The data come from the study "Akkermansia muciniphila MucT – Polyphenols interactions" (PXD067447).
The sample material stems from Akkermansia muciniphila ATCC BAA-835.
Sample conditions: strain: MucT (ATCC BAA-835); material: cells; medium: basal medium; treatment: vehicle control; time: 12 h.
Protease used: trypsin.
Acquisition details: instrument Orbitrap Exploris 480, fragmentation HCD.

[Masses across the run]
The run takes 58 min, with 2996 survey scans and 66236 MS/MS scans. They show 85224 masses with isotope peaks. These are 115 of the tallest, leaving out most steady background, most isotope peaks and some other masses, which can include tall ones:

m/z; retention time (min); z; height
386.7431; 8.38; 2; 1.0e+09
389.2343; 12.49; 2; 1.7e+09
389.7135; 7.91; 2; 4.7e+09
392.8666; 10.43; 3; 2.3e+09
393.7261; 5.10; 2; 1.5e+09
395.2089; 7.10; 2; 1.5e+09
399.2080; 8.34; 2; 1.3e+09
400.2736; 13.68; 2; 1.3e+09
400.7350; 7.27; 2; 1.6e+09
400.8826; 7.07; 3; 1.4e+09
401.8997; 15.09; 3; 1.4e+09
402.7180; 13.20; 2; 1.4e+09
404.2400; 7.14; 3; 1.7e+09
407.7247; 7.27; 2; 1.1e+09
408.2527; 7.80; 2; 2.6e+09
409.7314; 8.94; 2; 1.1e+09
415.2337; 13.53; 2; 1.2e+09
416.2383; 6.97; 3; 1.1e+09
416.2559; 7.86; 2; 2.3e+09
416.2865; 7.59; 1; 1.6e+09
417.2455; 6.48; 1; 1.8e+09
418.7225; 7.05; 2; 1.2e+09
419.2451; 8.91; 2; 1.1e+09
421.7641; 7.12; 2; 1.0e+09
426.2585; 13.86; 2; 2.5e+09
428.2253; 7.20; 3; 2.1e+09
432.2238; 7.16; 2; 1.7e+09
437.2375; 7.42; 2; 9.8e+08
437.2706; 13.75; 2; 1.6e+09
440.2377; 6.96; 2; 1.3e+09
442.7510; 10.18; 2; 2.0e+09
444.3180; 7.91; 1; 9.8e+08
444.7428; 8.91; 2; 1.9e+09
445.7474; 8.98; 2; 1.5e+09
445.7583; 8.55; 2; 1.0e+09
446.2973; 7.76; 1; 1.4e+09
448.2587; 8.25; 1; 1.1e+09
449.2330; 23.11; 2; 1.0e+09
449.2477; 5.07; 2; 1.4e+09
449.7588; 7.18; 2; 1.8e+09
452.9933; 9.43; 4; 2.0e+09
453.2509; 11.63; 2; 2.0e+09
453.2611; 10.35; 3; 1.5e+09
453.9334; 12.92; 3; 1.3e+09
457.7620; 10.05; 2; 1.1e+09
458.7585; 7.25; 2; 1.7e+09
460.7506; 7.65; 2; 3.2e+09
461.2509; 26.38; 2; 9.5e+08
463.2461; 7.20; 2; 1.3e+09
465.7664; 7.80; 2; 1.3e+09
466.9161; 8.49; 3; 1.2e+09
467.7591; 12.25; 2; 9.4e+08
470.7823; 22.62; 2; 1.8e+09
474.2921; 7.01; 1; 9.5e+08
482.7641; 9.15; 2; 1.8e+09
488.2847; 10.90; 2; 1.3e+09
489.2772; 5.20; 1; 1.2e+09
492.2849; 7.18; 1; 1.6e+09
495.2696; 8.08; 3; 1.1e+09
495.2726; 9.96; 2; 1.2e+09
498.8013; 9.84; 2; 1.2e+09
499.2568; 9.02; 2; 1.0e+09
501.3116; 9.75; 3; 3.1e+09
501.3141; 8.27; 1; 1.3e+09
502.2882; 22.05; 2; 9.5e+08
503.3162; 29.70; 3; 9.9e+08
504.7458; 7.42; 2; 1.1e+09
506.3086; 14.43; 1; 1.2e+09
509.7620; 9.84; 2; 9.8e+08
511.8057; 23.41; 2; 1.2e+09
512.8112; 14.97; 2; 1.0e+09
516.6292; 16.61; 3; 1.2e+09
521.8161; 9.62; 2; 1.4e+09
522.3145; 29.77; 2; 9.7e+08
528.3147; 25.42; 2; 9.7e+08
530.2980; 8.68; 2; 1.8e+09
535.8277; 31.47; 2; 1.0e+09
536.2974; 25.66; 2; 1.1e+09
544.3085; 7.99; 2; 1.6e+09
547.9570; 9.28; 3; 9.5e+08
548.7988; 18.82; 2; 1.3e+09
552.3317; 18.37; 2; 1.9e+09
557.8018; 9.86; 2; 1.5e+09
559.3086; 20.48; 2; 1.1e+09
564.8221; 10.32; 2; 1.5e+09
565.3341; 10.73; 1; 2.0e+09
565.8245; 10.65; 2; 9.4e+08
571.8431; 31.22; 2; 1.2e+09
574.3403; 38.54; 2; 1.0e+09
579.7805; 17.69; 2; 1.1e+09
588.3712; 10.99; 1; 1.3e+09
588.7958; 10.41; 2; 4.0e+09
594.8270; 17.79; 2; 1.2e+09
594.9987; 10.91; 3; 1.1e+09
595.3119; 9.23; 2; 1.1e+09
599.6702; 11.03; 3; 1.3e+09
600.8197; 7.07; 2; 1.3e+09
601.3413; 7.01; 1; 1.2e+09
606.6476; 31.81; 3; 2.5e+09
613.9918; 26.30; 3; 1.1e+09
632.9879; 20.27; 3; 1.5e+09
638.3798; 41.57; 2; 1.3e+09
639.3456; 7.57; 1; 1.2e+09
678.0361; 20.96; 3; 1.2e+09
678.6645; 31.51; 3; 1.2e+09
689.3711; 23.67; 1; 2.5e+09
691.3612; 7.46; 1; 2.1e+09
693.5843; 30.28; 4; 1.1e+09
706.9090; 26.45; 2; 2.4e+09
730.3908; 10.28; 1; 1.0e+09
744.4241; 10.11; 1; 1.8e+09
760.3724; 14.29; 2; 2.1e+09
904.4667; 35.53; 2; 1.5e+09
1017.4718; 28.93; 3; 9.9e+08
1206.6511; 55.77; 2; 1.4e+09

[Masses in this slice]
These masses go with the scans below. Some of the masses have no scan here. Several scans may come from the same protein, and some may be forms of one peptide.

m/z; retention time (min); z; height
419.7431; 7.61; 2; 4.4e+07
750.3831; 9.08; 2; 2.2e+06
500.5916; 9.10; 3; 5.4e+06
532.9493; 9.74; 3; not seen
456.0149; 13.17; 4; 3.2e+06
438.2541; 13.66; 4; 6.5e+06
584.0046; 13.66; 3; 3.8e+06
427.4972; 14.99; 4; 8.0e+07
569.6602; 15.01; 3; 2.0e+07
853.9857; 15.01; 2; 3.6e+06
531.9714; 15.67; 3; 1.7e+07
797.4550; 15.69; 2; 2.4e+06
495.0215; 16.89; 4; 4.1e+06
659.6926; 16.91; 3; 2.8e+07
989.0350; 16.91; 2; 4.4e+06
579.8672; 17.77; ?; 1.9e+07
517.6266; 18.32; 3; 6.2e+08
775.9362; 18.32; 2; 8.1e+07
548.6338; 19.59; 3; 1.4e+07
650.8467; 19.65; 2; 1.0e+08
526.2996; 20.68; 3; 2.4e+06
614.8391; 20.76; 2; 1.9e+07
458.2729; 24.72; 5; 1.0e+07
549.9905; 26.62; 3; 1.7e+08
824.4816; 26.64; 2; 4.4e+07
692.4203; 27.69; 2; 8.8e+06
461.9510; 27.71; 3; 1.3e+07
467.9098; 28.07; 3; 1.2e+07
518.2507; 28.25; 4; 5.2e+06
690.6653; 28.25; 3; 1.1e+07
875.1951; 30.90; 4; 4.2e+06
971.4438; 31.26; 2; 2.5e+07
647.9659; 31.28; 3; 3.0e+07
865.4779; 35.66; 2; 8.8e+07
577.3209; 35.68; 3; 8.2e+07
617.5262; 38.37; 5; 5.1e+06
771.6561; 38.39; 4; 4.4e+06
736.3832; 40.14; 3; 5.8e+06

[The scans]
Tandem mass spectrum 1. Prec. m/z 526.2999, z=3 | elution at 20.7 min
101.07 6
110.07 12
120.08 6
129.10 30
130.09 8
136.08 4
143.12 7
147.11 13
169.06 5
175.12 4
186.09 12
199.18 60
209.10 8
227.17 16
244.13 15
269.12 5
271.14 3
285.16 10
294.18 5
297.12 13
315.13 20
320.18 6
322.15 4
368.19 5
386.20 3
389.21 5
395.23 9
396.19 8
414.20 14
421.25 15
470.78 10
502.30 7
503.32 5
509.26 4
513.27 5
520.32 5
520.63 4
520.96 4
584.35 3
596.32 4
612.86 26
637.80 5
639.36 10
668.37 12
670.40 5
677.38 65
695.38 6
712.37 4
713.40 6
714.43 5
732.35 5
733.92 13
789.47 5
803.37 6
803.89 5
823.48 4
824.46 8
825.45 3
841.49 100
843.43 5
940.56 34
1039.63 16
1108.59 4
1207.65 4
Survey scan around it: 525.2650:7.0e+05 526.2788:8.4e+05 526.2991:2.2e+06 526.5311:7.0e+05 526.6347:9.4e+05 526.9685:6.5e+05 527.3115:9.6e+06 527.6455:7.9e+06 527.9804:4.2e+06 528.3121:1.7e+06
Leading candidate: no peptide assigned

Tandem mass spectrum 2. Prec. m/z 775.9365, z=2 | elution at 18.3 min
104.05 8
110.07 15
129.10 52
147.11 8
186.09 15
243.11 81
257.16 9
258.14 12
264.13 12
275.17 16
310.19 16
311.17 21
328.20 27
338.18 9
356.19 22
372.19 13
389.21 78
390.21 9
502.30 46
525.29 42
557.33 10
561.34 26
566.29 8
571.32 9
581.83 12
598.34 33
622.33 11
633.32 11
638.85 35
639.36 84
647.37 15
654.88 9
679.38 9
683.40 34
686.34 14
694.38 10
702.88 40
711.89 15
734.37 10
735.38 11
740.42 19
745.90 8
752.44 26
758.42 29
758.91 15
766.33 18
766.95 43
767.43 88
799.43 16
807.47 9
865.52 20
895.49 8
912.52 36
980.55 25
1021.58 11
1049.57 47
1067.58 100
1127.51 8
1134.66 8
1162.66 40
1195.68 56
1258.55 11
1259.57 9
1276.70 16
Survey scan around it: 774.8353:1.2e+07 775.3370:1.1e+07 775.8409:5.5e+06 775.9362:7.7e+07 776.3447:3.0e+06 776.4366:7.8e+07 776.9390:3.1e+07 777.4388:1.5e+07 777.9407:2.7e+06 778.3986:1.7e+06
Leading candidate: ANGLKSDLIHINQK
Reliability: almost certain, 99%
From: Peptidoglycan-binding LysM (Amuc_0821, B2UQB9)
Peak labels:
* 110.07 = immonium H
* 129.10 = y1-18
* 147.11 = y1
* 186.09 = b2
* 243.11 = b3
* 257.16 = y2-18
* 258.14 = y2-17
* 275.17 = y2
* 328.20 = a4
* 338.18 = b4-18
* 356.19 = b4
* 372.19 = y3-17
* 389.21 = y3
* 502.30 = y4
* 525.29 = b10^2+
* 571.32 = b6
* 581.83 = b11^2+
* 598.34 = y10^2+
* 622.33 = y5-17
* 638.85 = b12^2+
* 639.36 = y5
* 654.88 = y11^2+
* 683.40 = y12^2+
* 686.34 = b7
* 694.38 = b13-17^2+
* 702.88 = b13^2+
* 740.42 = y13^2+
* 752.44 = y6
* 767.43 = precursor-17^2+
* 799.43 = b8
* 865.52 = y7
* 895.49 = b9-17
* 912.52 = b9
* 980.55 = y8
* 1021.58 = a10
* 1049.57 = b10
* 1067.58 = y9
* 1134.66 = a11
* 1162.66 = b11
* 1195.68 = y10
* 1276.70 = b12

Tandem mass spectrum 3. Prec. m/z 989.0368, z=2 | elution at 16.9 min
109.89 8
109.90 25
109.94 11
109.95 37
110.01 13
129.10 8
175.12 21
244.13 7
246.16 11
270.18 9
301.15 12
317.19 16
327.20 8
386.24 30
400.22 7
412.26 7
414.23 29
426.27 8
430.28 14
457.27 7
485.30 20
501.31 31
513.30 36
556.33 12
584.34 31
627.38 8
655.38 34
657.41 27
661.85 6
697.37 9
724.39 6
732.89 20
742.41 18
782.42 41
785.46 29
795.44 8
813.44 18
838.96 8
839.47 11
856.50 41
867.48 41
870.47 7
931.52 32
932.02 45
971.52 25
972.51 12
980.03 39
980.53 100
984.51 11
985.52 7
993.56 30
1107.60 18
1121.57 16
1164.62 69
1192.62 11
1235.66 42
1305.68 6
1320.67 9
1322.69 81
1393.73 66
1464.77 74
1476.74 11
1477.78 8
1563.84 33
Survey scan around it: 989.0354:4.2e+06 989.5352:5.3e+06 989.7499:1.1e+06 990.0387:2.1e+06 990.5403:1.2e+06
Leading candidate: DKGIVAASAGNHAQGVALAAR
Reliability: almost certain, 99%
From: threonine ammonia-lyase (Amuc_0585, B2UPE5)
Peak labels:
* 175.12 = y1
* 244.13 = b2
* 246.16 = y2
* 270.18 = int GIV
* 301.15 = b3
* 317.19 = y3
* 327.20 = int ALAA
* 386.24 = a4
* 414.23 = b4
* 430.28 = y4
* 501.31 = y5
* 513.30 = b5
* 584.34 = b6
* 627.38 = a7
* 655.38 = b7
* 657.41 = y7
* 661.85 = y14^2+
* 697.37 = y15^2+
* 724.39 = b8-18
* 732.89 = y16^2+
* 742.41 = b8
* 782.42 = y17^2+
* 785.46 = y8
* 795.44 = b9-18
* 813.44 = b9
* 838.96 = y18^2+
* 839.47 = y9-17
* 856.50 = y9
* 867.48 = y19^2+
* 870.47 = b10
* 931.52 = y20^2+
* 932.02 = y20^2+ M+1
* 980.03 = precursor-18^2+
* 980.53 = precursor-17^2+
* 984.51 = b11
* 993.56 = y10
* 1107.60 = y11
* 1121.57 = b12
* 1164.62 = y12
* 1192.62 = b13
* 1235.66 = y13
* 1305.68 = y14-17
* 1320.67 = b14
* 1322.69 = y14
* 1393.73 = y15
* 1464.77 = y16
* 1563.84 = y17

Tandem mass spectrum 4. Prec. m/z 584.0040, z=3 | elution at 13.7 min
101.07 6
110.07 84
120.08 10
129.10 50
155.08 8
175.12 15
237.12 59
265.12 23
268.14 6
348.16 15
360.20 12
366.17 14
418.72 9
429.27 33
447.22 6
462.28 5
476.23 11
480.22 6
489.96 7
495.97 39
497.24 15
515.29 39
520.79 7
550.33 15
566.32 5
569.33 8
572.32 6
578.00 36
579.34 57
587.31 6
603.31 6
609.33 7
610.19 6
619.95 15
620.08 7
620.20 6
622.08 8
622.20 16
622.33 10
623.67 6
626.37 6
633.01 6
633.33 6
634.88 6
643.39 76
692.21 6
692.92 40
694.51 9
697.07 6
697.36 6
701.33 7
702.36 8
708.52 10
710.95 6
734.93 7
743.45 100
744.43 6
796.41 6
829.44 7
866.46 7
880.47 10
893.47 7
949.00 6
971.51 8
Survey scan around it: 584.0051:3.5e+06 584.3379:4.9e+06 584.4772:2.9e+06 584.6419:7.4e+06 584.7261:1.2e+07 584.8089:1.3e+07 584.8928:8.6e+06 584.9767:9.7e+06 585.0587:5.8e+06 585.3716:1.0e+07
Leading candidate: TYTVKKGDTLGAIARR
Reliability: highly likely, 90%
From: Peptidoglycan-binding LysM (Amuc_0821, B2UQB9)
Peak labels:
* 175.12 = y1
* 237.12 = a2
* 265.12 = b2
* 348.16 = b3-18
* 366.17 = b3
* 429.27 = y8^2+
* 447.22 = b4-18
* 462.28 = y13^3+
* 495.97 = y14^3+
* 515.29 = y10^2+
* 578.00 = precursor-18^3+
* 579.34 = y11^2+
* 609.33 = b12-18^2+
* 626.37 = y6-17
* 634.88 = y12-17^2+
* 692.92 = y13^2+
* 734.93 = y14-17^2+
* 743.45 = y14^2+
* 893.47 = b8

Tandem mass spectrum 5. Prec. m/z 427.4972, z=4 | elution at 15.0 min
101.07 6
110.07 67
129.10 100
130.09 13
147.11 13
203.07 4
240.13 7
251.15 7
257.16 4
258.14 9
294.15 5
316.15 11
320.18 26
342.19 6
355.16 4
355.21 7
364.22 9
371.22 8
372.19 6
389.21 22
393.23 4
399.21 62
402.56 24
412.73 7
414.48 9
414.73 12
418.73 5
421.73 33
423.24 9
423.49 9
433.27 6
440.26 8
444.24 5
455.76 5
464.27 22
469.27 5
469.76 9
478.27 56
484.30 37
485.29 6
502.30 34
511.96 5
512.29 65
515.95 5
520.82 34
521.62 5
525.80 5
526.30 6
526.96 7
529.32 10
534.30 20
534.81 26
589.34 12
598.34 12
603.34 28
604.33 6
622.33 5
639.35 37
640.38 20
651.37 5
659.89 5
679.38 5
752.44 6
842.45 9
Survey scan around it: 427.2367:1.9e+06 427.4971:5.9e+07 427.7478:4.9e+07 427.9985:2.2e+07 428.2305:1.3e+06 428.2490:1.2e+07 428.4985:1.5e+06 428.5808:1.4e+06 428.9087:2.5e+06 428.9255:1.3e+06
Compared with scan 2, the neutral mass is about 156.10 Da heavier. Shared peaks include scan 2's y1, y3, y4, y5, y6 and y10^2+. Shifted by that mass, divided by the ion's charge: scan 2's b2 to 342.19 (b3 here), b3 to 399.21 (b4 here), b4 to 512.29 (b5 here), b7 to 842.45 (b8 here), b10^2+ to 603.34 (b11^2+ here).
Leading candidate: RANGLKSDLIHINQK
Reliability: almost certain, 99%
From: Peptidoglycan-binding LysM (Amuc_0821, B2UQB9)
Peak labels:
* 101.07 = immonium Q
* 110.07 = immonium H
* 129.10 = y1-18
* 130.09 = y1-17
* 147.11 = y1
* 203.07 = int SD
* 251.15 = int IH
* 257.16 = y2-18
* 258.14 = y2-17
* 316.15 = int SDL
* 320.18 = y5^2+
* 342.19 = b3
* 355.21 = b7-18^2+
* 364.22 = b7^2+
* 371.22 = a4
* 372.19 = y3-17
* 389.21 = y3
* 399.21 = b4
* 402.56 = b11^3+
* 412.73 = b8-18^2+
* 421.73 = b8^2+
* 423.24 = precursor-17^4+
* 423.49 = precursor-17^4+ M+1
* 433.27 = y7^2+
* 440.26 = b12^3+
* 444.24 = int LKSD
* 469.27 = b9-18^2+
* 469.76 = b9-17^2+
* 478.27 = b9^2+
* 484.30 = a5
* 502.30 = y4
* 512.29 = b5
* 525.80 = b10-18^2+
* 526.30 = b10-17^2+
* 534.30 = y9^2+
* 534.81 = b10^2+
* 589.34 = y10-18^2+
* 598.34 = y10^2+
* 603.34 = b11^2+
* 622.33 = y5-17
* 639.35 = y5
* 640.38 = b6
* 651.37 = b12-17^2+
* 659.89 = b12^2+
* 752.44 = y6
* 842.45 = b8

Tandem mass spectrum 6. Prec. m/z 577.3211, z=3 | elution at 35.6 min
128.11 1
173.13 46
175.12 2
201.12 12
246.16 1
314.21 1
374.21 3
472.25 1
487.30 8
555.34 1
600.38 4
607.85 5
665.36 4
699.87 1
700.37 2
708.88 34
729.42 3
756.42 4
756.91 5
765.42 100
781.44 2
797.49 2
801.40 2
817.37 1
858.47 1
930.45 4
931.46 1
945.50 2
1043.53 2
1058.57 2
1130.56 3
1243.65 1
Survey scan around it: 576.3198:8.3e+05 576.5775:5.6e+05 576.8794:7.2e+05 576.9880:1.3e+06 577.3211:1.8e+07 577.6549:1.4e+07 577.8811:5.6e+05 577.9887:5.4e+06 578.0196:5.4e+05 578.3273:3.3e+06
Leading candidate: SILSDRLSEEILQAR
Reliability: almost certain, 99%
From: threonine ammonia-lyase (Amuc_0585, B2UPE5)
Peak labels:
* 173.13 = a2
* 175.12 = y1
* 201.12 = b2
* 246.16 = y2
* 314.21 = b3
* 374.21 = y3
* 472.25 = int LSDR
* 487.30 = y4
* 600.38 = y5
* 607.85 = y10^2+
* 665.36 = y11^2+
* 699.87 = y12-18^2+
* 700.37 = y12-17^2+
* 708.88 = y12^2+
* 729.42 = y6
* 756.42 = y13-18^2+
* 756.91 = y13-17^2+
* 765.42 = y13^2+
* 858.47 = y7
* 945.50 = y8
* 1058.57 = y9
* 1130.56 = b10
* 1243.65 = b11

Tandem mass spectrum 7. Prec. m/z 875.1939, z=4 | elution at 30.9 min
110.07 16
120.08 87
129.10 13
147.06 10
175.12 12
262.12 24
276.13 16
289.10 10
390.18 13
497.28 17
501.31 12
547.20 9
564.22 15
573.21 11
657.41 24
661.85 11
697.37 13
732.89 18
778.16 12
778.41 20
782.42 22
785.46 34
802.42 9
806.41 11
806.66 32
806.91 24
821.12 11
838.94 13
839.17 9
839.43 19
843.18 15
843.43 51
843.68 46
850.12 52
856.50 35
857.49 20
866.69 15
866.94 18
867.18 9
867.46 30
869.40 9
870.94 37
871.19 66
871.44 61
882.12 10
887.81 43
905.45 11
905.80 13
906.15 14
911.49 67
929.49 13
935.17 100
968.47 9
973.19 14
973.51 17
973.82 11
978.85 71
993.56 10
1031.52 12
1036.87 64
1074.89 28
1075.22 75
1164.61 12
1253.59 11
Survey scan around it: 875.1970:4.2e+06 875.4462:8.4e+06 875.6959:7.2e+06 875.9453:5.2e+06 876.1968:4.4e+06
Relative to scan 3, this peptide measures about 1520.69 Da heavier. Shared peaks include that scan's y9, y10, y12, y14^2+, y15^2+, y16^2+, y17^2+ and y19^2+.
Leading candidate: GAFNC(pam)MAALSQEARDKGIVAASAGNHAQGVALAAR
Reliability: highly likely, 90%
From: threonine ammonia-lyase (Amuc_0585, B2UPE5)
Peak labels:
* 110.07 = immonium H
* 120.08 = immonium F
* 175.12 = y1
* 262.12 = int FN
* 276.13 = b3
* 289.10 = int NC(pam)
* 390.18 = b4
* 497.28 = y10^2+
* 501.31 = y5
* 547.20 = b5-17
* 564.22 = b5
* 657.41 = y7
* 661.85 = y14^2+
* 697.37 = y15^2+
* 732.89 = y16^2+
* 778.41 = y24^3+
* 782.42 = y17^2+
* 785.46 = y8
* 806.41 = y32^4+
* 806.66 = y32^4+ M+1
* 806.91 = y32^4+ M+2
* 821.12 = y25^3+
* 843.18 = y33^4+
* 843.43 = y33^4+ M+1
* 843.68 = y33^4+ M+2
* 850.12 = y26^3+
* 856.50 = y9
* 867.46 = y19^2+
* 870.94 = precursor-17^4+
* 871.19 = precursor-17^4+ M+1
* 871.44 = precursor-17^4+ M+2
* 887.81 = y27^3+
* 911.49 = y28^3+
* 935.17 = y29^3+
* 978.85 = y30^3+
* 993.56 = y10
* 1036.87 = y31^3+
* 1074.89 = y32^3+
* 1075.22 = y32^3+ M+1
* 1164.61 = y12

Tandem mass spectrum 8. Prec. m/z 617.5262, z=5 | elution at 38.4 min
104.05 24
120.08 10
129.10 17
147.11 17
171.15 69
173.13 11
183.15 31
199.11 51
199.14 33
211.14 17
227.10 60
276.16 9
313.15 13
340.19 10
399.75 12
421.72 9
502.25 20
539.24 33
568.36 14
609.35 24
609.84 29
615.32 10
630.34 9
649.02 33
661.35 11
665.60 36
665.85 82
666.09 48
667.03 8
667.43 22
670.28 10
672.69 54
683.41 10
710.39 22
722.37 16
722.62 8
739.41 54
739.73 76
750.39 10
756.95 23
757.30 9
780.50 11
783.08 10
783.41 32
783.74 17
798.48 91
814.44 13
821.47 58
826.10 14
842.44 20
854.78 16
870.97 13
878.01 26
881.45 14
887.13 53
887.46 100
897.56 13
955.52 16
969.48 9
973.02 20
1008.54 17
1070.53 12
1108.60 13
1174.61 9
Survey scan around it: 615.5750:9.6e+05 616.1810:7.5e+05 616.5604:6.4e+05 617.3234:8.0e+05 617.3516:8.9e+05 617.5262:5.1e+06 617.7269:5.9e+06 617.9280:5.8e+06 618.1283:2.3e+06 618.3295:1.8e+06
Leading candidate: VVPEPSGAMSLAGFLKQWNRGEVKPEEK
Reliability: almost certain, 99%
From: threonine ammonia-lyase (Amuc_0585, B2UPE5)
Peak labels:
* 104.05 = immonium M
* 120.08 = immonium F
* 129.10 = y1-18
* 147.11 = y1
* 171.15 = a2
* 199.14 = b2
* 276.16 = y2
* 313.15 = int PSGA
* 502.25 = y4
* 539.24 = int PEPSGA
* 630.34 = y5
* 649.02 = y16^3+
* 672.69 = y17^3+
* 710.39 = y18^3+
* 739.41 = y19^3+
* 750.39 = y12^2+
* 783.08 = y20^3+
* 814.44 = y13^2+
* 854.78 = y23^3+
* 870.97 = y14^2+
* 887.13 = y24^3+
* 887.46 = y24^3+ M+1
* 973.02 = y16^2+
* 1008.54 = y17^2+
* 1108.60 = y19^2+

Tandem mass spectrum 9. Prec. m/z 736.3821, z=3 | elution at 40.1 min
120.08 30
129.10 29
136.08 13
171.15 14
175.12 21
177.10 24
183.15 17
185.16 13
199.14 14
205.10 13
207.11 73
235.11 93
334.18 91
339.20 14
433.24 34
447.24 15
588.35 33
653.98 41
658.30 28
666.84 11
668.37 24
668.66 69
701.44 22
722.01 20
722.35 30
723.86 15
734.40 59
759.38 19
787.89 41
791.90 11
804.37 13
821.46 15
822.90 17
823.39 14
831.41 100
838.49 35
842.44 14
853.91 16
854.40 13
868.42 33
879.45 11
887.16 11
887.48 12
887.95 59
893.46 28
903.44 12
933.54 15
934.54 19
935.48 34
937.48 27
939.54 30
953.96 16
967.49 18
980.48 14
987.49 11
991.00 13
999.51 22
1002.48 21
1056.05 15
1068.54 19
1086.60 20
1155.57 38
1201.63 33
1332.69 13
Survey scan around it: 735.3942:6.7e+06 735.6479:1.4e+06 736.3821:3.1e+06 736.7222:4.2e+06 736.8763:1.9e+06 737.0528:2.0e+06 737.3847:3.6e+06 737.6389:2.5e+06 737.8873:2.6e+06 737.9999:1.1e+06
Leading candidate: SFVVISGANMDFTHLTQIAR
Reliability: almost certain, 99%
From: threonine ammonia-lyase (Amuc_0585, B2UPE5)
Peak labels:
* 120.08 = immonium F
* 171.15 = int VV-28
* 175.12 = y1
* 199.14 = int VV
* 207.11 = a2
* 235.11 = b2
* 334.18 = b3
* 433.24 = b4
* 588.35 = y5
* 666.84 = y11^2+
* 701.44 = y6
* 723.86 = y12^2+
* 759.38 = y13^2+
* 787.89 = y14^2+
* 821.46 = y7-17
* 831.41 = y15^2+
* 838.49 = y7
* 887.95 = y16^2+
* 937.48 = y17^2+
* 939.54 = y8
* 1086.60 = y9
* 1201.63 = y10
* 1332.69 = y11

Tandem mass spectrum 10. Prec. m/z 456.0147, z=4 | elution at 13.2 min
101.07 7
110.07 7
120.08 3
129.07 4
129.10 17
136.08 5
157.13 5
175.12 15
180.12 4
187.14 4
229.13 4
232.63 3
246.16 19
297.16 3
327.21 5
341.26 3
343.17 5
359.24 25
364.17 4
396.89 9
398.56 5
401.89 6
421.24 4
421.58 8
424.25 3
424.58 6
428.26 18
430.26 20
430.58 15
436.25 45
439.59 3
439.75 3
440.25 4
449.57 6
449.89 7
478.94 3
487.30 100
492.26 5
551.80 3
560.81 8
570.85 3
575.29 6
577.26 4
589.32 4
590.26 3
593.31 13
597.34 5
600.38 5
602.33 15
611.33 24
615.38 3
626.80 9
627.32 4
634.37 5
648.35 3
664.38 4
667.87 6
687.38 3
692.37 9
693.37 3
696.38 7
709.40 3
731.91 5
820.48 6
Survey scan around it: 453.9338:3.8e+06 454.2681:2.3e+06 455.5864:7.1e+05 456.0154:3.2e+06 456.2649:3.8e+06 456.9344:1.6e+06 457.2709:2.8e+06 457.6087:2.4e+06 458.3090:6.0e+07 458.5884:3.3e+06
Leading candidate: ARTYTVKKGDTLGAIAR
Reliability: almost certain, 99%
From: Peptidoglycan-binding LysM (Amuc_0821, B2UQB9)
Peak labels:
* 101.07 = int GA-28
* 129.07 = int GA
* 136.08 = immonium Y
* 175.12 = y1
* 180.12 = y3^2+
* 229.13 = y2-17
* 246.16 = y2
* 297.16 = b5^2+
* 359.24 = y3
* 487.30 = y5
* 492.26 = b4
* 551.80 = b10-18^2+
* 560.81 = b10^2+
* 575.29 = b5-18
* 593.31 = b5
* 600.38 = y6
* 602.33 = b11-18^2+
* 611.33 = b11^2+
* 664.38 = a6
* 667.87 = b12^2+
* 687.38 = b13-18^2+
* 692.37 = b6
* 696.38 = b13^2+
* 731.91 = b14^2+
* 820.48 = b7

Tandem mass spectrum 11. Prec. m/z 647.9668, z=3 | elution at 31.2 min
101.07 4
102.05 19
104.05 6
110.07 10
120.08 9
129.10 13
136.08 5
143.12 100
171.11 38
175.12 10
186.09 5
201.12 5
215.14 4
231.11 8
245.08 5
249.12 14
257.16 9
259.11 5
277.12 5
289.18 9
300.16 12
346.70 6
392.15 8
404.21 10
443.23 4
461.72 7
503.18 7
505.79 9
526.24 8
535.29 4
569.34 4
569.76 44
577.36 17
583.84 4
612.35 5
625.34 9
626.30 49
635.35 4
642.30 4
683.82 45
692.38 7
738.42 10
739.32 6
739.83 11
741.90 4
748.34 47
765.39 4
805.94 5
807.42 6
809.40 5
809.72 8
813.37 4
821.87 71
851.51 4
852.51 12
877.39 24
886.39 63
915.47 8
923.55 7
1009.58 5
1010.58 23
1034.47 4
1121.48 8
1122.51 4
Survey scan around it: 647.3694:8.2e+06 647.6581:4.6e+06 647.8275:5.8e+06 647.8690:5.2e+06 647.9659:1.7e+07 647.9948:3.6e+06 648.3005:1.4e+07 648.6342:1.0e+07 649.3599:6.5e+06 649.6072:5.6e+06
Leading candidate: GIEFEDISEDDDVRFR
Reliability: almost certain, 99%
From: threonine ammonia-lyase (Amuc_0585, B2UPE5)
Peak labels:
* 102.05 = immonium E
* 120.08 = immonium F
* 143.12 = a2
* 171.11 = b2
* 175.12 = y1
* 201.12 = int IS
* 245.08 = int ED
* 249.12 = int EF-28
* 259.11 = int EF-18
* 277.12 = int EF
* 289.18 = y4^2+
* 300.16 = b3
* 346.70 = y5^2+
* 392.15 = int FED
* 404.21 = y6^2+
* 461.72 = y7^2+
* 526.24 = y8^2+
* 569.76 = y9^2+
* 577.36 = y4
* 626.30 = y10^2+
* 683.82 = y11^2+
* 692.38 = y5
* 739.32 = y12-18^2+
* 739.83 = y12-17^2+
* 748.34 = y12^2+
* 807.42 = y6
* 821.87 = y13^2+
* 877.39 = y14-18^2+
* 886.39 = y14^2+
* 1121.48 = y9-17
Apparently also in the isolation window: AGGVSAIIHEIAR [z=2] - b3 186.09, b6 443.23, y5 625.34, y6 738.42, y7 851.51, y9 1009.58

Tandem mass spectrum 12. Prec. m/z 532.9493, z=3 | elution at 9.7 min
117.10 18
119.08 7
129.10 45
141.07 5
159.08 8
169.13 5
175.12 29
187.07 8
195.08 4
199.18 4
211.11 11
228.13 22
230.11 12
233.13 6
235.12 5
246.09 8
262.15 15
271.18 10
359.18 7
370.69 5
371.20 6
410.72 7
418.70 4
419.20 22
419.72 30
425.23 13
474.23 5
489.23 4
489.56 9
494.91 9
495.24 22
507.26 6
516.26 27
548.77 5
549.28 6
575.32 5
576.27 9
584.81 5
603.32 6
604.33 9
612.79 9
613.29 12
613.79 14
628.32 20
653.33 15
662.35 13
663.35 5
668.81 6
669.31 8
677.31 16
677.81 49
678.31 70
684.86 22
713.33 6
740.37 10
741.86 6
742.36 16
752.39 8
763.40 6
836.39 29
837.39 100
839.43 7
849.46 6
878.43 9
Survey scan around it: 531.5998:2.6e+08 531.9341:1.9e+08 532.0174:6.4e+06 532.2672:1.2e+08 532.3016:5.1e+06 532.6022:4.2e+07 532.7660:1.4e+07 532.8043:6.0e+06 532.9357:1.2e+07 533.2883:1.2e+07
Leading candidate: TTASSK(ac)SSRSTSARK
Reliability: about even, 60%
Alternative assignments: anything else, about even, 40%
From: a variant or close relative of Peptidoglycan-binding LysM (Amuc_0821, B2UQB9), if the peptide is right
Peak labels:
* 129.10 = y1-18
* 575.32 = y10^2+
* 662.35 = y12^2+

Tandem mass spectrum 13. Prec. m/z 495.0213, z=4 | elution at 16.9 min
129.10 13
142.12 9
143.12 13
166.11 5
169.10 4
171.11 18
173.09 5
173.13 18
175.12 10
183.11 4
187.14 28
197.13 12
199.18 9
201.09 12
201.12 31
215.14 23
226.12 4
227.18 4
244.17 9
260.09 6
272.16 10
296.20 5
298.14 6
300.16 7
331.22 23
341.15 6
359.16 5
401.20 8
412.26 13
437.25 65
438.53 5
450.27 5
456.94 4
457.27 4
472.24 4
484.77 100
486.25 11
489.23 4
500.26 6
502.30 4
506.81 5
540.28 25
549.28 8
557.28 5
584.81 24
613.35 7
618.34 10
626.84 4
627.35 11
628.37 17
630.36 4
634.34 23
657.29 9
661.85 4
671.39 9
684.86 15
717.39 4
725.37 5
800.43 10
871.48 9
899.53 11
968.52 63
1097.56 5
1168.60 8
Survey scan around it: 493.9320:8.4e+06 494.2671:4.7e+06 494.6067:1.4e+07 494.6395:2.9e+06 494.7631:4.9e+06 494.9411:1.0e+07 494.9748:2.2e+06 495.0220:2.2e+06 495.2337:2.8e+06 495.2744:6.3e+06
Leading candidate: DKGIVAASAGNHAQGVALAAR
Reliability: about even, 60%
Alternative assignments: anything else, about even, 40%
From: threonine ammonia-lyase (Amuc_0585, B2UPE5), if the peptide is right
Peak labels:
* 175.12 = y1
* 226.12 = b2-18
* 618.34 = y13^2+
* 661.85 = y14^2+
* 725.37 = b8-17
Apparently also in the isolation window: ITVAEPAEMKPAPK [z=3] - b2 215.14, y2 244.17, y4 412.26, y6 671.39, y7 800.43, y8 871.48, y9 968.52, y10 1097.56, y11 1168.60

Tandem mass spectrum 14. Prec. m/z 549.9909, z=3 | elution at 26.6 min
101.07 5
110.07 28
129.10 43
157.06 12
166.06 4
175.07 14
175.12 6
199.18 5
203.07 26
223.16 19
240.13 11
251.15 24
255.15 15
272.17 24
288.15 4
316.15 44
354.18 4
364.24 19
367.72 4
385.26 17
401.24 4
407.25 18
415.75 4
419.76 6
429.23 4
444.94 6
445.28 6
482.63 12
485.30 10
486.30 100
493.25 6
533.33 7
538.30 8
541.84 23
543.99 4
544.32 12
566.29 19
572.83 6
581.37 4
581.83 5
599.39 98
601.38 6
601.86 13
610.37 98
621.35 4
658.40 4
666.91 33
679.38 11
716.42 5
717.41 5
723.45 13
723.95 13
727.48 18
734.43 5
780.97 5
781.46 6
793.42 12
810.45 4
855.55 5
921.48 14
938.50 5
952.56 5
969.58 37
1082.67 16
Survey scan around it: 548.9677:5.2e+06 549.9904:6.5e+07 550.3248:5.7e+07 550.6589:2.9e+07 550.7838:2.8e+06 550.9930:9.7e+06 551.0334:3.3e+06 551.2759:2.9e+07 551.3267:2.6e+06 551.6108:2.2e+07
Leading candidate: SDLIHINQKLTIPR
Reliability: almost certain, 99%
From: Peptidoglycan-binding LysM (Amuc_0821, B2UQB9)
Peak labels:
* 101.07 = immonium Q
* 110.07 = immonium H
* 175.07 = a2
* 175.12 = y1
* 203.07 = b2
* 223.16 = int IH-28
* 251.15 = int IH
* 255.15 = y2-17
* 272.17 = y2
* 288.15 = a3
* 316.15 = b3
* 364.24 = int LIH
* 385.26 = y3
* 401.24 = a4
* 419.76 = y7-17^2+
* 429.23 = b4
* 444.94 = y11^3+
* 445.28 = y11^3+ M+1
* 482.63 = y12^3+
* 485.30 = y8^2+
* 486.30 = y4
* 493.25 = int HINQ
* 533.33 = y9-17^2+
* 538.30 = a5
* 541.84 = y9^2+
* 543.99 = precursor-18^3+
* 544.32 = precursor-17^3+
* 566.29 = b5
* 572.83 = b10-18^2+
* 581.37 = y5-18
* 581.83 = b10^2+
* 599.39 = y5
* 601.86 = y10-17^2+
* 610.37 = y10^2+
* 658.40 = y11-17^2+
* 666.91 = y11^2+
* 679.38 = b6
* 723.45 = y12^2+
* 723.95 = y12^2+ M+1
* 727.48 = y6
* 780.97 = y13^2+
* 793.42 = b7
* 855.55 = y7
* 921.48 = b8
* 952.56 = y8-17
* 969.58 = y8
* 1082.67 = y9

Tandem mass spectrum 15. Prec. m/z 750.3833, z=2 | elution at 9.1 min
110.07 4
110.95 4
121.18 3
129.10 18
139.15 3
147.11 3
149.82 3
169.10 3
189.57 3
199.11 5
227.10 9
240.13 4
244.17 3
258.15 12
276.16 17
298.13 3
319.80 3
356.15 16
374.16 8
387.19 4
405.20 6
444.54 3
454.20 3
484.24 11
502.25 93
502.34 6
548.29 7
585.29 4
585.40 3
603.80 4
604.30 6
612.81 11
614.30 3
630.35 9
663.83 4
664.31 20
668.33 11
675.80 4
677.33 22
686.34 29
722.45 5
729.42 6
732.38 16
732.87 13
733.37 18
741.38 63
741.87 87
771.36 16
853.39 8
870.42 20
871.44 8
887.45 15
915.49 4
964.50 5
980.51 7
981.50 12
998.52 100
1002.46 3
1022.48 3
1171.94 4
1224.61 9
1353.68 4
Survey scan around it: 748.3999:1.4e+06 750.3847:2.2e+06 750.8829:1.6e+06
Against scan 8, this peptide measures about 1583.84 Da lighter. The peaks in common include scan 8's y1, y2, y4 and y5.
Leading candidate: QWNRGEVKPEEK
Reliability: almost certain, 99%
From: threonine ammonia-lyase (Amuc_0585, B2UPE5)
Peak labels:
* 129.10 = y1-18
* 147.11 = y1
* 199.11 = int PE-28
* 227.10 = int PE
* 258.15 = y2-18
* 276.16 = y2
* 356.15 = int PEE
* 387.19 = y3-18
* 405.20 = y3
* 484.24 = y4-18
* 502.25 = y4
* 548.29 = b9^2+
* 585.29 = b4
* 603.80 = b10-18^2+
* 604.30 = b10-17^2+
* 612.81 = b10^2+
* 630.35 = y5
* 668.33 = b11-18^2+
* 677.33 = b11^2+
* 729.42 = y6
* 741.38 = precursor-18^2+
* 741.87 = precursor-17^2+
* 771.36 = b6
* 853.39 = b7-17
* 870.42 = b7
* 915.49 = y8
* 980.51 = b8-18
* 981.50 = b8-17
* 998.52 = b8
* 1224.61 = b10
* 1353.68 = b11

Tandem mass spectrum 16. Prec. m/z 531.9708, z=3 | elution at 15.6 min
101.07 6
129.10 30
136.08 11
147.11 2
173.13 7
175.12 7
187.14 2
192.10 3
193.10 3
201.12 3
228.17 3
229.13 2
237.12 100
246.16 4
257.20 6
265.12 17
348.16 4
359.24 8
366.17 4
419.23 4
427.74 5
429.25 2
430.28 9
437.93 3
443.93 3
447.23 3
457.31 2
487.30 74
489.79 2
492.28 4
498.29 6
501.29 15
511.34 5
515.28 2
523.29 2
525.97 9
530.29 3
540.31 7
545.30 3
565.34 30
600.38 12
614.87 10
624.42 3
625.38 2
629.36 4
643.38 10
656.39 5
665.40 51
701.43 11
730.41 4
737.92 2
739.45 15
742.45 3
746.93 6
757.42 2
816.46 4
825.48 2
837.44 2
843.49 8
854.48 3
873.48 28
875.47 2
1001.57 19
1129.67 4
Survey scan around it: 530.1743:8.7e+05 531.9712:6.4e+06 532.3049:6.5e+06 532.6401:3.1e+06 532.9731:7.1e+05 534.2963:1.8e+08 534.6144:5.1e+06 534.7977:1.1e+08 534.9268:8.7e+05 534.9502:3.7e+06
Against scan 4, the neutral mass is about 156.10 Da lighter. The peaks in common include that scan's b2, b3 and y1. Moved by the same mass, divided by the ion's charge: that scan's y11^2+ to 501.29 (y10^2+ here), y13^2+ to 614.87 (y12^2+ here), y14^2+ to 665.40 (y13^2+ here), y14^3+ to 443.93 (y13^3+ here).
Leading candidate: TYTVKKGDTLGAIAR
Reliability: almost certain, 99%
From: Peptidoglycan-binding LysM (Amuc_0821, B2UQB9)
Peak labels:
* 136.08 = immonium Y
* 173.13 = int TV-28
* 175.12 = y1
* 201.12 = int TV
* 228.17 = int VK
* 229.13 = y2-17
* 237.12 = a2
* 246.16 = y2
* 257.20 = int KK
* 265.12 = b2
* 348.16 = b3-18
* 359.24 = y3
* 366.17 = b3
* 429.25 = int KKGD
* 430.28 = y4
* 443.93 = y13^3+
* 457.31 = int TVKK
* 487.30 = y5
* 492.28 = y10-18^2+
* 498.29 = y14^3+
* 501.29 = y10^2+
* 525.97 = precursor-18^3+
* 545.30 = b10-18^2+
* 565.34 = y11^2+
* 600.38 = y6
* 614.87 = y12^2+
* 656.39 = y13-18^2+
* 665.40 = y13^2+
* 701.43 = y7
* 737.92 = y14-18^2+
* 746.93 = y14^2+
* 816.46 = y8
* 873.48 = y9
* 875.47 = b8-18
* 1001.57 = y10
* 1129.67 = y11

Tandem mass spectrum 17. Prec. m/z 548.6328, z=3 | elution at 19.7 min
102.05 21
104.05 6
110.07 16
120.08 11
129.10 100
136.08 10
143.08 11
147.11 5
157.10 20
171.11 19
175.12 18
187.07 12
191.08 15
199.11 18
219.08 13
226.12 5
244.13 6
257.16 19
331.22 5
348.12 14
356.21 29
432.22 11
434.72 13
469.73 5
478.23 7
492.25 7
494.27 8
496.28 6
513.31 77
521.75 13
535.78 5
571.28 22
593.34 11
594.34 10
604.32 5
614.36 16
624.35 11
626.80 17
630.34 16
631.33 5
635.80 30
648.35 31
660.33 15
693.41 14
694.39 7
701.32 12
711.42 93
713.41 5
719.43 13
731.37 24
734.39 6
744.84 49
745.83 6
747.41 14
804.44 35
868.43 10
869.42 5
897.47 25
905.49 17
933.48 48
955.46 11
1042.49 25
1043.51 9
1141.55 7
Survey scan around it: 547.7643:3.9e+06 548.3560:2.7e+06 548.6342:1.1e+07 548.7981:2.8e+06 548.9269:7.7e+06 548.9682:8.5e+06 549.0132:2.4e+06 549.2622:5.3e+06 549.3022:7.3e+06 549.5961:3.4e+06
Leading candidate: QRVYTVGEPTPLQR
Reliability: almost certain, 99%
From: threonine ammonia-lyase (Amuc_0585, B2UPE5)
Peak labels:
* 102.05 = immonium E
* 136.08 = immonium Y
* 171.11 = int PT-28
* 175.12 = y1
* 187.07 = int GE
* 199.11 = int PT
* 257.16 = y4^2+
* 356.21 = y6^2+
* 513.31 = y4
* 614.36 = y5
* 630.34 = b5-18
* 648.35 = b5
* 693.41 = y6-18
* 694.39 = y6-17
* 711.42 = y6
* 747.41 = b6
* 804.44 = b7
* 897.47 = y8
* 905.49 = a8
* 933.48 = b8
Apparently also in the isolation window: GVSMEVSSHALDQER [z=3] - b2 157.10, b3 244.13, y3 432.22, y5 660.33, y6 731.37, y8 955.46, y9 1042.49

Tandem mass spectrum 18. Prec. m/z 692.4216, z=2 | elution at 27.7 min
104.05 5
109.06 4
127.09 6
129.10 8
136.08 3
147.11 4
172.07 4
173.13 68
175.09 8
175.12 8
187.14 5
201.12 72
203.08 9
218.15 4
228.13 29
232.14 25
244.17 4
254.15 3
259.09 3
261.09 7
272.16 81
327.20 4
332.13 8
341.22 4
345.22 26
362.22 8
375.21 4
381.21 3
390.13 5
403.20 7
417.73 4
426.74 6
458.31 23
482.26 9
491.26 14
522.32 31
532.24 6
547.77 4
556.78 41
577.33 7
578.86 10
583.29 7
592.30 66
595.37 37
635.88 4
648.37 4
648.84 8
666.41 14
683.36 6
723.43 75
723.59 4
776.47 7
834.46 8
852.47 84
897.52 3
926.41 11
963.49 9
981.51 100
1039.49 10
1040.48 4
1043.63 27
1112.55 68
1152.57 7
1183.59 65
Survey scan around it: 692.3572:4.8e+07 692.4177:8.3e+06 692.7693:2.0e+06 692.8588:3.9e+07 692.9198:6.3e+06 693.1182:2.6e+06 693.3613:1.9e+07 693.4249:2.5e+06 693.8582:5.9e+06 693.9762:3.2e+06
Leading candidate: LNLPGIKAPVYAK
Reliability: almost certain, 99%
From: threonine ammonia-lyase (Amuc_0585, B2UPE5)
Peak labels:
* 129.10 = y1-18
* 136.08 = immonium Y
* 147.11 = y1
* 201.12 = y2-17
* 218.15 = y2
* 228.13 = b2
* 341.22 = b3
* 381.21 = y3
* 522.32 = y10^2+
* 577.33 = y5
* 578.86 = y11^2+
* 635.88 = y12^2+
* 648.37 = y6
* 776.47 = y7
* 1043.63 = y10

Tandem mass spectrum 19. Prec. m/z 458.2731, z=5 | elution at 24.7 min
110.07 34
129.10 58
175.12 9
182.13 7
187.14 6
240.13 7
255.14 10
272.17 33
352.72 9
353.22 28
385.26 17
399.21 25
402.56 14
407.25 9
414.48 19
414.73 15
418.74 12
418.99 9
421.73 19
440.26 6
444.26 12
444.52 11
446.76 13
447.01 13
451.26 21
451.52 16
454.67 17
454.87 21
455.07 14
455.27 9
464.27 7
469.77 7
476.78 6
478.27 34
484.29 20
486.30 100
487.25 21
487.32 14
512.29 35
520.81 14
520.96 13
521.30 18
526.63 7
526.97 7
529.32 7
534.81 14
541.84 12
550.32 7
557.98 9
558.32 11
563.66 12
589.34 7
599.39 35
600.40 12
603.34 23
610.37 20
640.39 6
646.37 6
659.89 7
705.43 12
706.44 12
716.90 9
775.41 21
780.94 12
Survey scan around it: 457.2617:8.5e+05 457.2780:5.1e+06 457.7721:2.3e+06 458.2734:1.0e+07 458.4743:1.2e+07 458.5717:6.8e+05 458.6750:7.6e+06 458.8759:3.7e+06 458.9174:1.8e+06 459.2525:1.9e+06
Against scan 5, this peptide measures about 580.37 Da heavier. The peaks in common include that scan's b6, b8^2+, b9^2+, b10^2+, b11^2+, b11^3+, b12^2+ and b12^3+. Moved by the same mass, divided by the ion's charge: that scan's y5^2+ to 610.37 (y10^2+ here).
Leading candidate: RANGLKSDLIHINQKLTIPR
Reliability: almost certain, 99%
From: Peptidoglycan-binding LysM (Amuc_0821, B2UQB9)
Peak labels:
* 110.07 = immonium H
* 175.12 = y1
* 255.14 = y2-17
* 272.17 = y2
* 385.26 = y3
* 399.21 = b4
* 402.56 = b11^3+
* 407.25 = y10^3+
* 421.73 = b8^2+
* 440.26 = b12^3+
* 454.67 = precursor-18^5+
* 454.87 = precursor-17^5+
* 455.07 = precursor-17^5+ M+1
* 455.27 = precursor-17^5+ M+2
* 476.78 = y8-17^2+
* 478.27 = b9^2+
* 486.30 = y4
* 512.29 = b5
* 520.96 = b14^3+
* 534.81 = b10^2+
* 541.84 = y9^2+
* 563.66 = b15^3+
* 599.39 = y5
* 603.34 = b11^2+
* 610.37 = y10^2+
* 640.39 = b6
* 659.89 = b12^2+
* 716.90 = b13^2+
* 780.94 = b14^2+

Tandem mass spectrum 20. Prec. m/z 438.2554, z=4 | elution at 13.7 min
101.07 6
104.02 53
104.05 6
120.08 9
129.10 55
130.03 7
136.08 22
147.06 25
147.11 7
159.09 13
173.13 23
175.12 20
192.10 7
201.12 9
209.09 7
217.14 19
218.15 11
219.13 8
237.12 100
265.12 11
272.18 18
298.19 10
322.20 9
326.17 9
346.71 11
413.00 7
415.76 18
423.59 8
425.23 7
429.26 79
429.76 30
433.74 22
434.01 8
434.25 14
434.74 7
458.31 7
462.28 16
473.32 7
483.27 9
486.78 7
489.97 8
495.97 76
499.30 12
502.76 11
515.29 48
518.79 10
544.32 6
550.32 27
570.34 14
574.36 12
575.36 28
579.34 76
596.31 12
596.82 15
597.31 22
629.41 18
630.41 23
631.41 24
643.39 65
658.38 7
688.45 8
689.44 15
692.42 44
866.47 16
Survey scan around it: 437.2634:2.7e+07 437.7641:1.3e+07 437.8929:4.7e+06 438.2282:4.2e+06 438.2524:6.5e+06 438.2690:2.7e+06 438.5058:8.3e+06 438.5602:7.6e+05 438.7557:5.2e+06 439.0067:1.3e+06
Same neutral mass as scan 4, in a different charge state and at about the same time. Recurring here: that scan's b2, y1, y8^2+, y10^2+, y11^2+, y13^3+ and y14^3+.
Leading candidate: TYTVKKGDTLGAIARR
Reliability: almost certain, 99%
From: Peptidoglycan-binding LysM (Amuc_0821, B2UQB9)
Peak labels:
* 136.08 = immonium Y
* 173.13 = int TV-28
* 175.12 = y1
* 201.12 = int TV
* 237.12 = a2
* 265.12 = b2
* 322.20 = y6^2+
* 429.26 = y8^2+
* 462.28 = y13^3+
* 486.78 = y9^2+
* 495.97 = y14^3+
* 515.29 = y10^2+
* 550.32 = y15^3+
* 570.34 = y11-18^2+
* 579.34 = y11^2+

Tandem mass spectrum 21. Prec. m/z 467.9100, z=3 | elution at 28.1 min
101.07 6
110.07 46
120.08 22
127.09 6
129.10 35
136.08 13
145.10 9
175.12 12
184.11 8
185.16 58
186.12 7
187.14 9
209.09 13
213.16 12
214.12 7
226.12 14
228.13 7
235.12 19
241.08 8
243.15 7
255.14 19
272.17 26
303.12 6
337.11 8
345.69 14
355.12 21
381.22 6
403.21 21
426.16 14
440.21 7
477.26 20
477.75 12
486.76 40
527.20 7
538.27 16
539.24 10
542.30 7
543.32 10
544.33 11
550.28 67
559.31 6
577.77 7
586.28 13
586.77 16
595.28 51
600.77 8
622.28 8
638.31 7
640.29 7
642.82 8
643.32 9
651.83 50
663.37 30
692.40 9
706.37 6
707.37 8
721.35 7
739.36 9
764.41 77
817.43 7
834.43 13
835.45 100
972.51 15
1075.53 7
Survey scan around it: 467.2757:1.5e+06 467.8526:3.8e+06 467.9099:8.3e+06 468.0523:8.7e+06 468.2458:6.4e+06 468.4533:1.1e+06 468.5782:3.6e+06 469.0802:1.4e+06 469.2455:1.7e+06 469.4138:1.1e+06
Leading candidate: VLNCHATIFMPR
Reliability: almost certain, 99%
From: threonine ammonia-lyase (Amuc_0585, B2UPE5)
Peak labels:
* 110.07 = immonium H
* 120.08 = immonium F
* 175.12 = y1
* 185.16 = a2
* 213.16 = b2
* 228.13 = int LN
* 241.08 = int CH
* 255.14 = y2-17
* 272.17 = y2
* 355.12 = int NCH
* 403.21 = y3
* 426.16 = int NCHA
* 477.75 = y8-18^2+
* 486.76 = y8^2+
* 538.27 = y9^2+
* 550.28 = y4
* 586.28 = y10-18^2+
* 586.77 = y10-17^2+
* 595.28 = y10^2+
* 642.82 = y11-18^2+
* 643.32 = y11-17^2+
* 651.83 = y11^2+
* 663.37 = y5
* 739.36 = b7
* 764.41 = y6
* 817.43 = y7-18
* 834.43 = b8-18
* 835.45 = y7
* 972.51 = y8
* 1075.53 = y9

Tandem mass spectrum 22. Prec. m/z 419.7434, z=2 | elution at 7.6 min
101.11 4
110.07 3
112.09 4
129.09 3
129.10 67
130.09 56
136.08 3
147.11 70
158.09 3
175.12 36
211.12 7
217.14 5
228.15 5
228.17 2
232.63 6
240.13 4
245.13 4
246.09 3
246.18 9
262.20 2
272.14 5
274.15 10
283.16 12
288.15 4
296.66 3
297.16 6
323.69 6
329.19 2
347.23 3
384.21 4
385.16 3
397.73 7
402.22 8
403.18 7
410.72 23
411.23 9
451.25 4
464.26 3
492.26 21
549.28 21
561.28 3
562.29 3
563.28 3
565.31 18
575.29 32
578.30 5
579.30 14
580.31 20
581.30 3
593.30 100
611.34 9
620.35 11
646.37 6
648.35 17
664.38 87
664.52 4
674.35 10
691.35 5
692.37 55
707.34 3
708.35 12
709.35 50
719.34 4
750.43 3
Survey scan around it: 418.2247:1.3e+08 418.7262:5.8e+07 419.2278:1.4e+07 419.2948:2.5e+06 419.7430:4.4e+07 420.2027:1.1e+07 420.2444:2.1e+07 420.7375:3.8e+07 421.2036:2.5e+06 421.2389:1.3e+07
Against scan 10, this peptide measures about 982.56 Da lighter. The peaks in common include scan 10's b4, b5, b5^2+ and b6.
Leading candidate: ARTYTVK
Reliability: almost certain, 99%
From: Peptidoglycan-binding LysM (Amuc_0821, B2UQB9)
Peak labels:
* 101.11 = immonium K
* 112.09 = immonium R-17
* 129.10 = y1-18
* 130.09 = y1-17
* 136.08 = immonium Y
* 147.11 = y1
* 211.12 = b2-17
* 228.15 = b2
* 228.17 = y2-18
* 246.18 = y2
* 288.15 = b5-18^2+
* 297.16 = b5^2+
* 329.19 = b3
* 347.23 = y3
* 411.23 = precursor-17^2+
* 464.26 = a4
* 492.26 = b4
* 565.31 = a5
* 575.29 = b5-18
* 593.30 = b5
* 611.34 = y5
* 664.38 = a6
* 692.37 = b6

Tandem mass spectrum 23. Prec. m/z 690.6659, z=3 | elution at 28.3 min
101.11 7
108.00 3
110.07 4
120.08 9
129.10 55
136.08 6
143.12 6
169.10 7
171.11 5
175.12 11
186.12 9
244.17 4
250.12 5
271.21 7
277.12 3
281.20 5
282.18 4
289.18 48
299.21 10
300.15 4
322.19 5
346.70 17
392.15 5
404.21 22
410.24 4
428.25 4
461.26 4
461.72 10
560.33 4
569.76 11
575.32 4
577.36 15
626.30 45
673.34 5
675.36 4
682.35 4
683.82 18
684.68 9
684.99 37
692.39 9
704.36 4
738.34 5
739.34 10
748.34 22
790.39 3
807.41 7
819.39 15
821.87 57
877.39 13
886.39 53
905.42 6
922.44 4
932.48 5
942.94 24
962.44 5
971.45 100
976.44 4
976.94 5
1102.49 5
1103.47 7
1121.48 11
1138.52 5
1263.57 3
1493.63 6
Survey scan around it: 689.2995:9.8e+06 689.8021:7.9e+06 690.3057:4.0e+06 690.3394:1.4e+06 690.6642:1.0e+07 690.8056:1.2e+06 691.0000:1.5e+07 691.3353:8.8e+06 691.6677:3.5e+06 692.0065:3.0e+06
Against scan 11, this peptide measures about 128.10 Da heavier. Recurring here: scan 11's y6^2+, y7^2+, y9^2+, y10^2+, y11^2+, y12^2+, y13^2+ and y14^2+. Shifted by that mass: scan 11's b2 to 299.21 (b3 here), b3 to 428.25 (b4 here).
Leading candidate: KGIEFEDISEDDDVRFR
Reliability: almost certain, 99%
From: threonine ammonia-lyase (Amuc_0585, B2UPE5)
Peak labels:
* 101.11 = a1
* 120.08 = immonium F
* 143.12 = int GI-28
* 169.10 = b2-17
* 171.11 = int GI
* 175.12 = y1
* 186.12 = b2
* 271.21 = a3
* 277.12 = int EF
* 281.20 = b3-18
* 282.18 = b3-17
* 289.18 = y4^2+
* 299.21 = b3
* 300.15 = int GIE
* 322.19 = y2
* 346.70 = y5^2+
* 392.15 = int FED
* 404.21 = y6^2+
* 410.24 = b4-18
* 428.25 = b4
* 461.26 = y3-17
* 461.72 = y7^2+
* 560.33 = y4-17
* 569.76 = y9^2+
* 575.32 = b5
* 577.36 = y4
* 626.30 = y10^2+
* 675.36 = y5-17
* 683.82 = y11^2+
* 684.99 = precursor-17^3+
* 704.36 = b6
* 739.34 = y12-18^2+
* 748.34 = y12^2+
* 790.39 = y6-17
* 807.41 = y6
* 819.39 = b7
* 821.87 = y13^2+
* 877.39 = y14-18^2+
* 886.39 = y14^2+
* 905.42 = y7-17
* 922.44 = y7
* 932.48 = b8
* 942.94 = y15^2+
* 962.44 = y16-18^2+
* 971.45 = y16^2+
* 1121.48 = y9-17
* 1138.52 = y9
* 1263.57 = b11
* 1493.63 = b13

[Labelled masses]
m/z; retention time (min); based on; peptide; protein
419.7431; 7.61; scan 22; ARTYTVK; Peptidoglycan-binding LysM (B2UQB9)
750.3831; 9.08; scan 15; QWNRGEVKPEEK; threonine ammonia-lyase (B2UPE5)
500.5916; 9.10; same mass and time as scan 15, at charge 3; QWNRGEVKPEEK; threonine ammonia-lyase (B2UPE5)
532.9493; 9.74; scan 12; TTASSK(ac)SSRSTSARK (uncertain); a variant or close relative of Peptidoglycan-binding LysM (B2UQB9), if the peptide is right
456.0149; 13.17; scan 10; ARTYTVKKGDTLGAIAR; Peptidoglycan-binding LysM (B2UQB9)
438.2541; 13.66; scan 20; TYTVKKGDTLGAIARR; Peptidoglycan-binding LysM (B2UQB9)
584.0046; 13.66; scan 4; TYTVKKGDTLGAIARR; Peptidoglycan-binding LysM (B2UQB9)
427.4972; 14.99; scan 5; RANGLKSDLIHINQK; Peptidoglycan-binding LysM (B2UQB9)
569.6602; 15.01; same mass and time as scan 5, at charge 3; RANGLKSDLIHINQK; Peptidoglycan-binding LysM (B2UQB9)
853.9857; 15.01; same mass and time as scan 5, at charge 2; RANGLKSDLIHINQK; Peptidoglycan-binding LysM (B2UQB9)
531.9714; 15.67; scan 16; TYTVKKGDTLGAIAR; Peptidoglycan-binding LysM (B2UQB9)
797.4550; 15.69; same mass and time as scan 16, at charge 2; TYTVKKGDTLGAIAR; Peptidoglycan-binding LysM (B2UQB9)
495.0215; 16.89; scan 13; DKGIVAASAGNHAQGVALAAR (uncertain); threonine ammonia-lyase (B2UPE5), if the peptide is right
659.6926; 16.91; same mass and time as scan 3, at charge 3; DKGIVAASAGNHAQGVALAAR; threonine ammonia-lyase (B2UPE5)
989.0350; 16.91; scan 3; DKGIVAASAGNHAQGVALAAR; threonine ammonia-lyase (B2UPE5)
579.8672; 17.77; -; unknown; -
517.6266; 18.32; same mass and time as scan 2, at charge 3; ANGLKSDLIHINQK; Peptidoglycan-binding LysM (B2UQB9)
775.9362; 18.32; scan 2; ANGLKSDLIHINQK; Peptidoglycan-binding LysM (B2UQB9)
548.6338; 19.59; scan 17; QRVYTVGEPTPLQR; threonine ammonia-lyase (B2UPE5)
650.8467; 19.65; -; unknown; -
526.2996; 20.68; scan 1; unknown; -
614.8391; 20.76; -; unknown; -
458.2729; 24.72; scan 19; RANGLKSDLIHINQKLTIPR; Peptidoglycan-binding LysM (B2UQB9)
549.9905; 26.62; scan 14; SDLIHINQKLTIPR; Peptidoglycan-binding LysM (B2UQB9)
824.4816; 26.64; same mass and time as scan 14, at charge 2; SDLIHINQKLTIPR; Peptidoglycan-binding LysM (B2UQB9)
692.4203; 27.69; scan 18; LNLPGIKAPVYAK; threonine ammonia-lyase (B2UPE5)
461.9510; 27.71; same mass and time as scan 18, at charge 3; LNLPGIKAPVYAK; threonine ammonia-lyase (B2UPE5)
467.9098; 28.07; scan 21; VLNCHATIFMPR; threonine ammonia-lyase (B2UPE5)
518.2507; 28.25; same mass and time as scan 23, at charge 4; KGIEFEDISEDDDVRFR; threonine ammonia-lyase (B2UPE5)
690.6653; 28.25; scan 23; KGIEFEDISEDDDVRFR; threonine ammonia-lyase (B2UPE5)
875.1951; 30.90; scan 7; GAFNC(pam)MAALSQEARDKGIVAASAGNHAQGVALAAR; threonine ammonia-lyase (B2UPE5)
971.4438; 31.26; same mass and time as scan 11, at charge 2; GIEFEDISEDDDVRFR; threonine ammonia-lyase (B2UPE5)
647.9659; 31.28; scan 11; GIEFEDISEDDDVRFR; threonine ammonia-lyase (B2UPE5)
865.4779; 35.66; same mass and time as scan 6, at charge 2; SILSDRLSEEILQAR; threonine ammonia-lyase (B2UPE5)
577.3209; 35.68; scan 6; SILSDRLSEEILQAR; threonine ammonia-lyase (B2UPE5)
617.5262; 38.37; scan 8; VVPEPSGAMSLAGFLKQWNRGEVKPEEK; threonine ammonia-lyase (B2UPE5)
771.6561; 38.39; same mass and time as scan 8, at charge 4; VVPEPSGAMSLAGFLKQWNRGEVKPEEK; threonine ammonia-lyase (B2UPE5)
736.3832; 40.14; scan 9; SFVVISGANMDFTHLTQIAR; threonine ammonia-lyase (B2UPE5)

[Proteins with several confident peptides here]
- Scans 2, 4, 5, 10, 14, 16, 19, 20 and 22: 8 peptides of Peptidoglycan-binding LysM (Amuc_0821, B2UQB9). These scans cover residues 116-133 and 143-162 of its 164 residues. Scan 12 may belong here too.
- Scans 3, 6, 7, 8, 9, 11, 15, 17, 18, 21 and 23: 11 peptides of threonine ammonia-lyase (Amuc_0585, B2UPE5). These scans cover residues 21-62, 76-122, 298-345 and 417-433 of its 538 residues. Scan 13 may belong here too.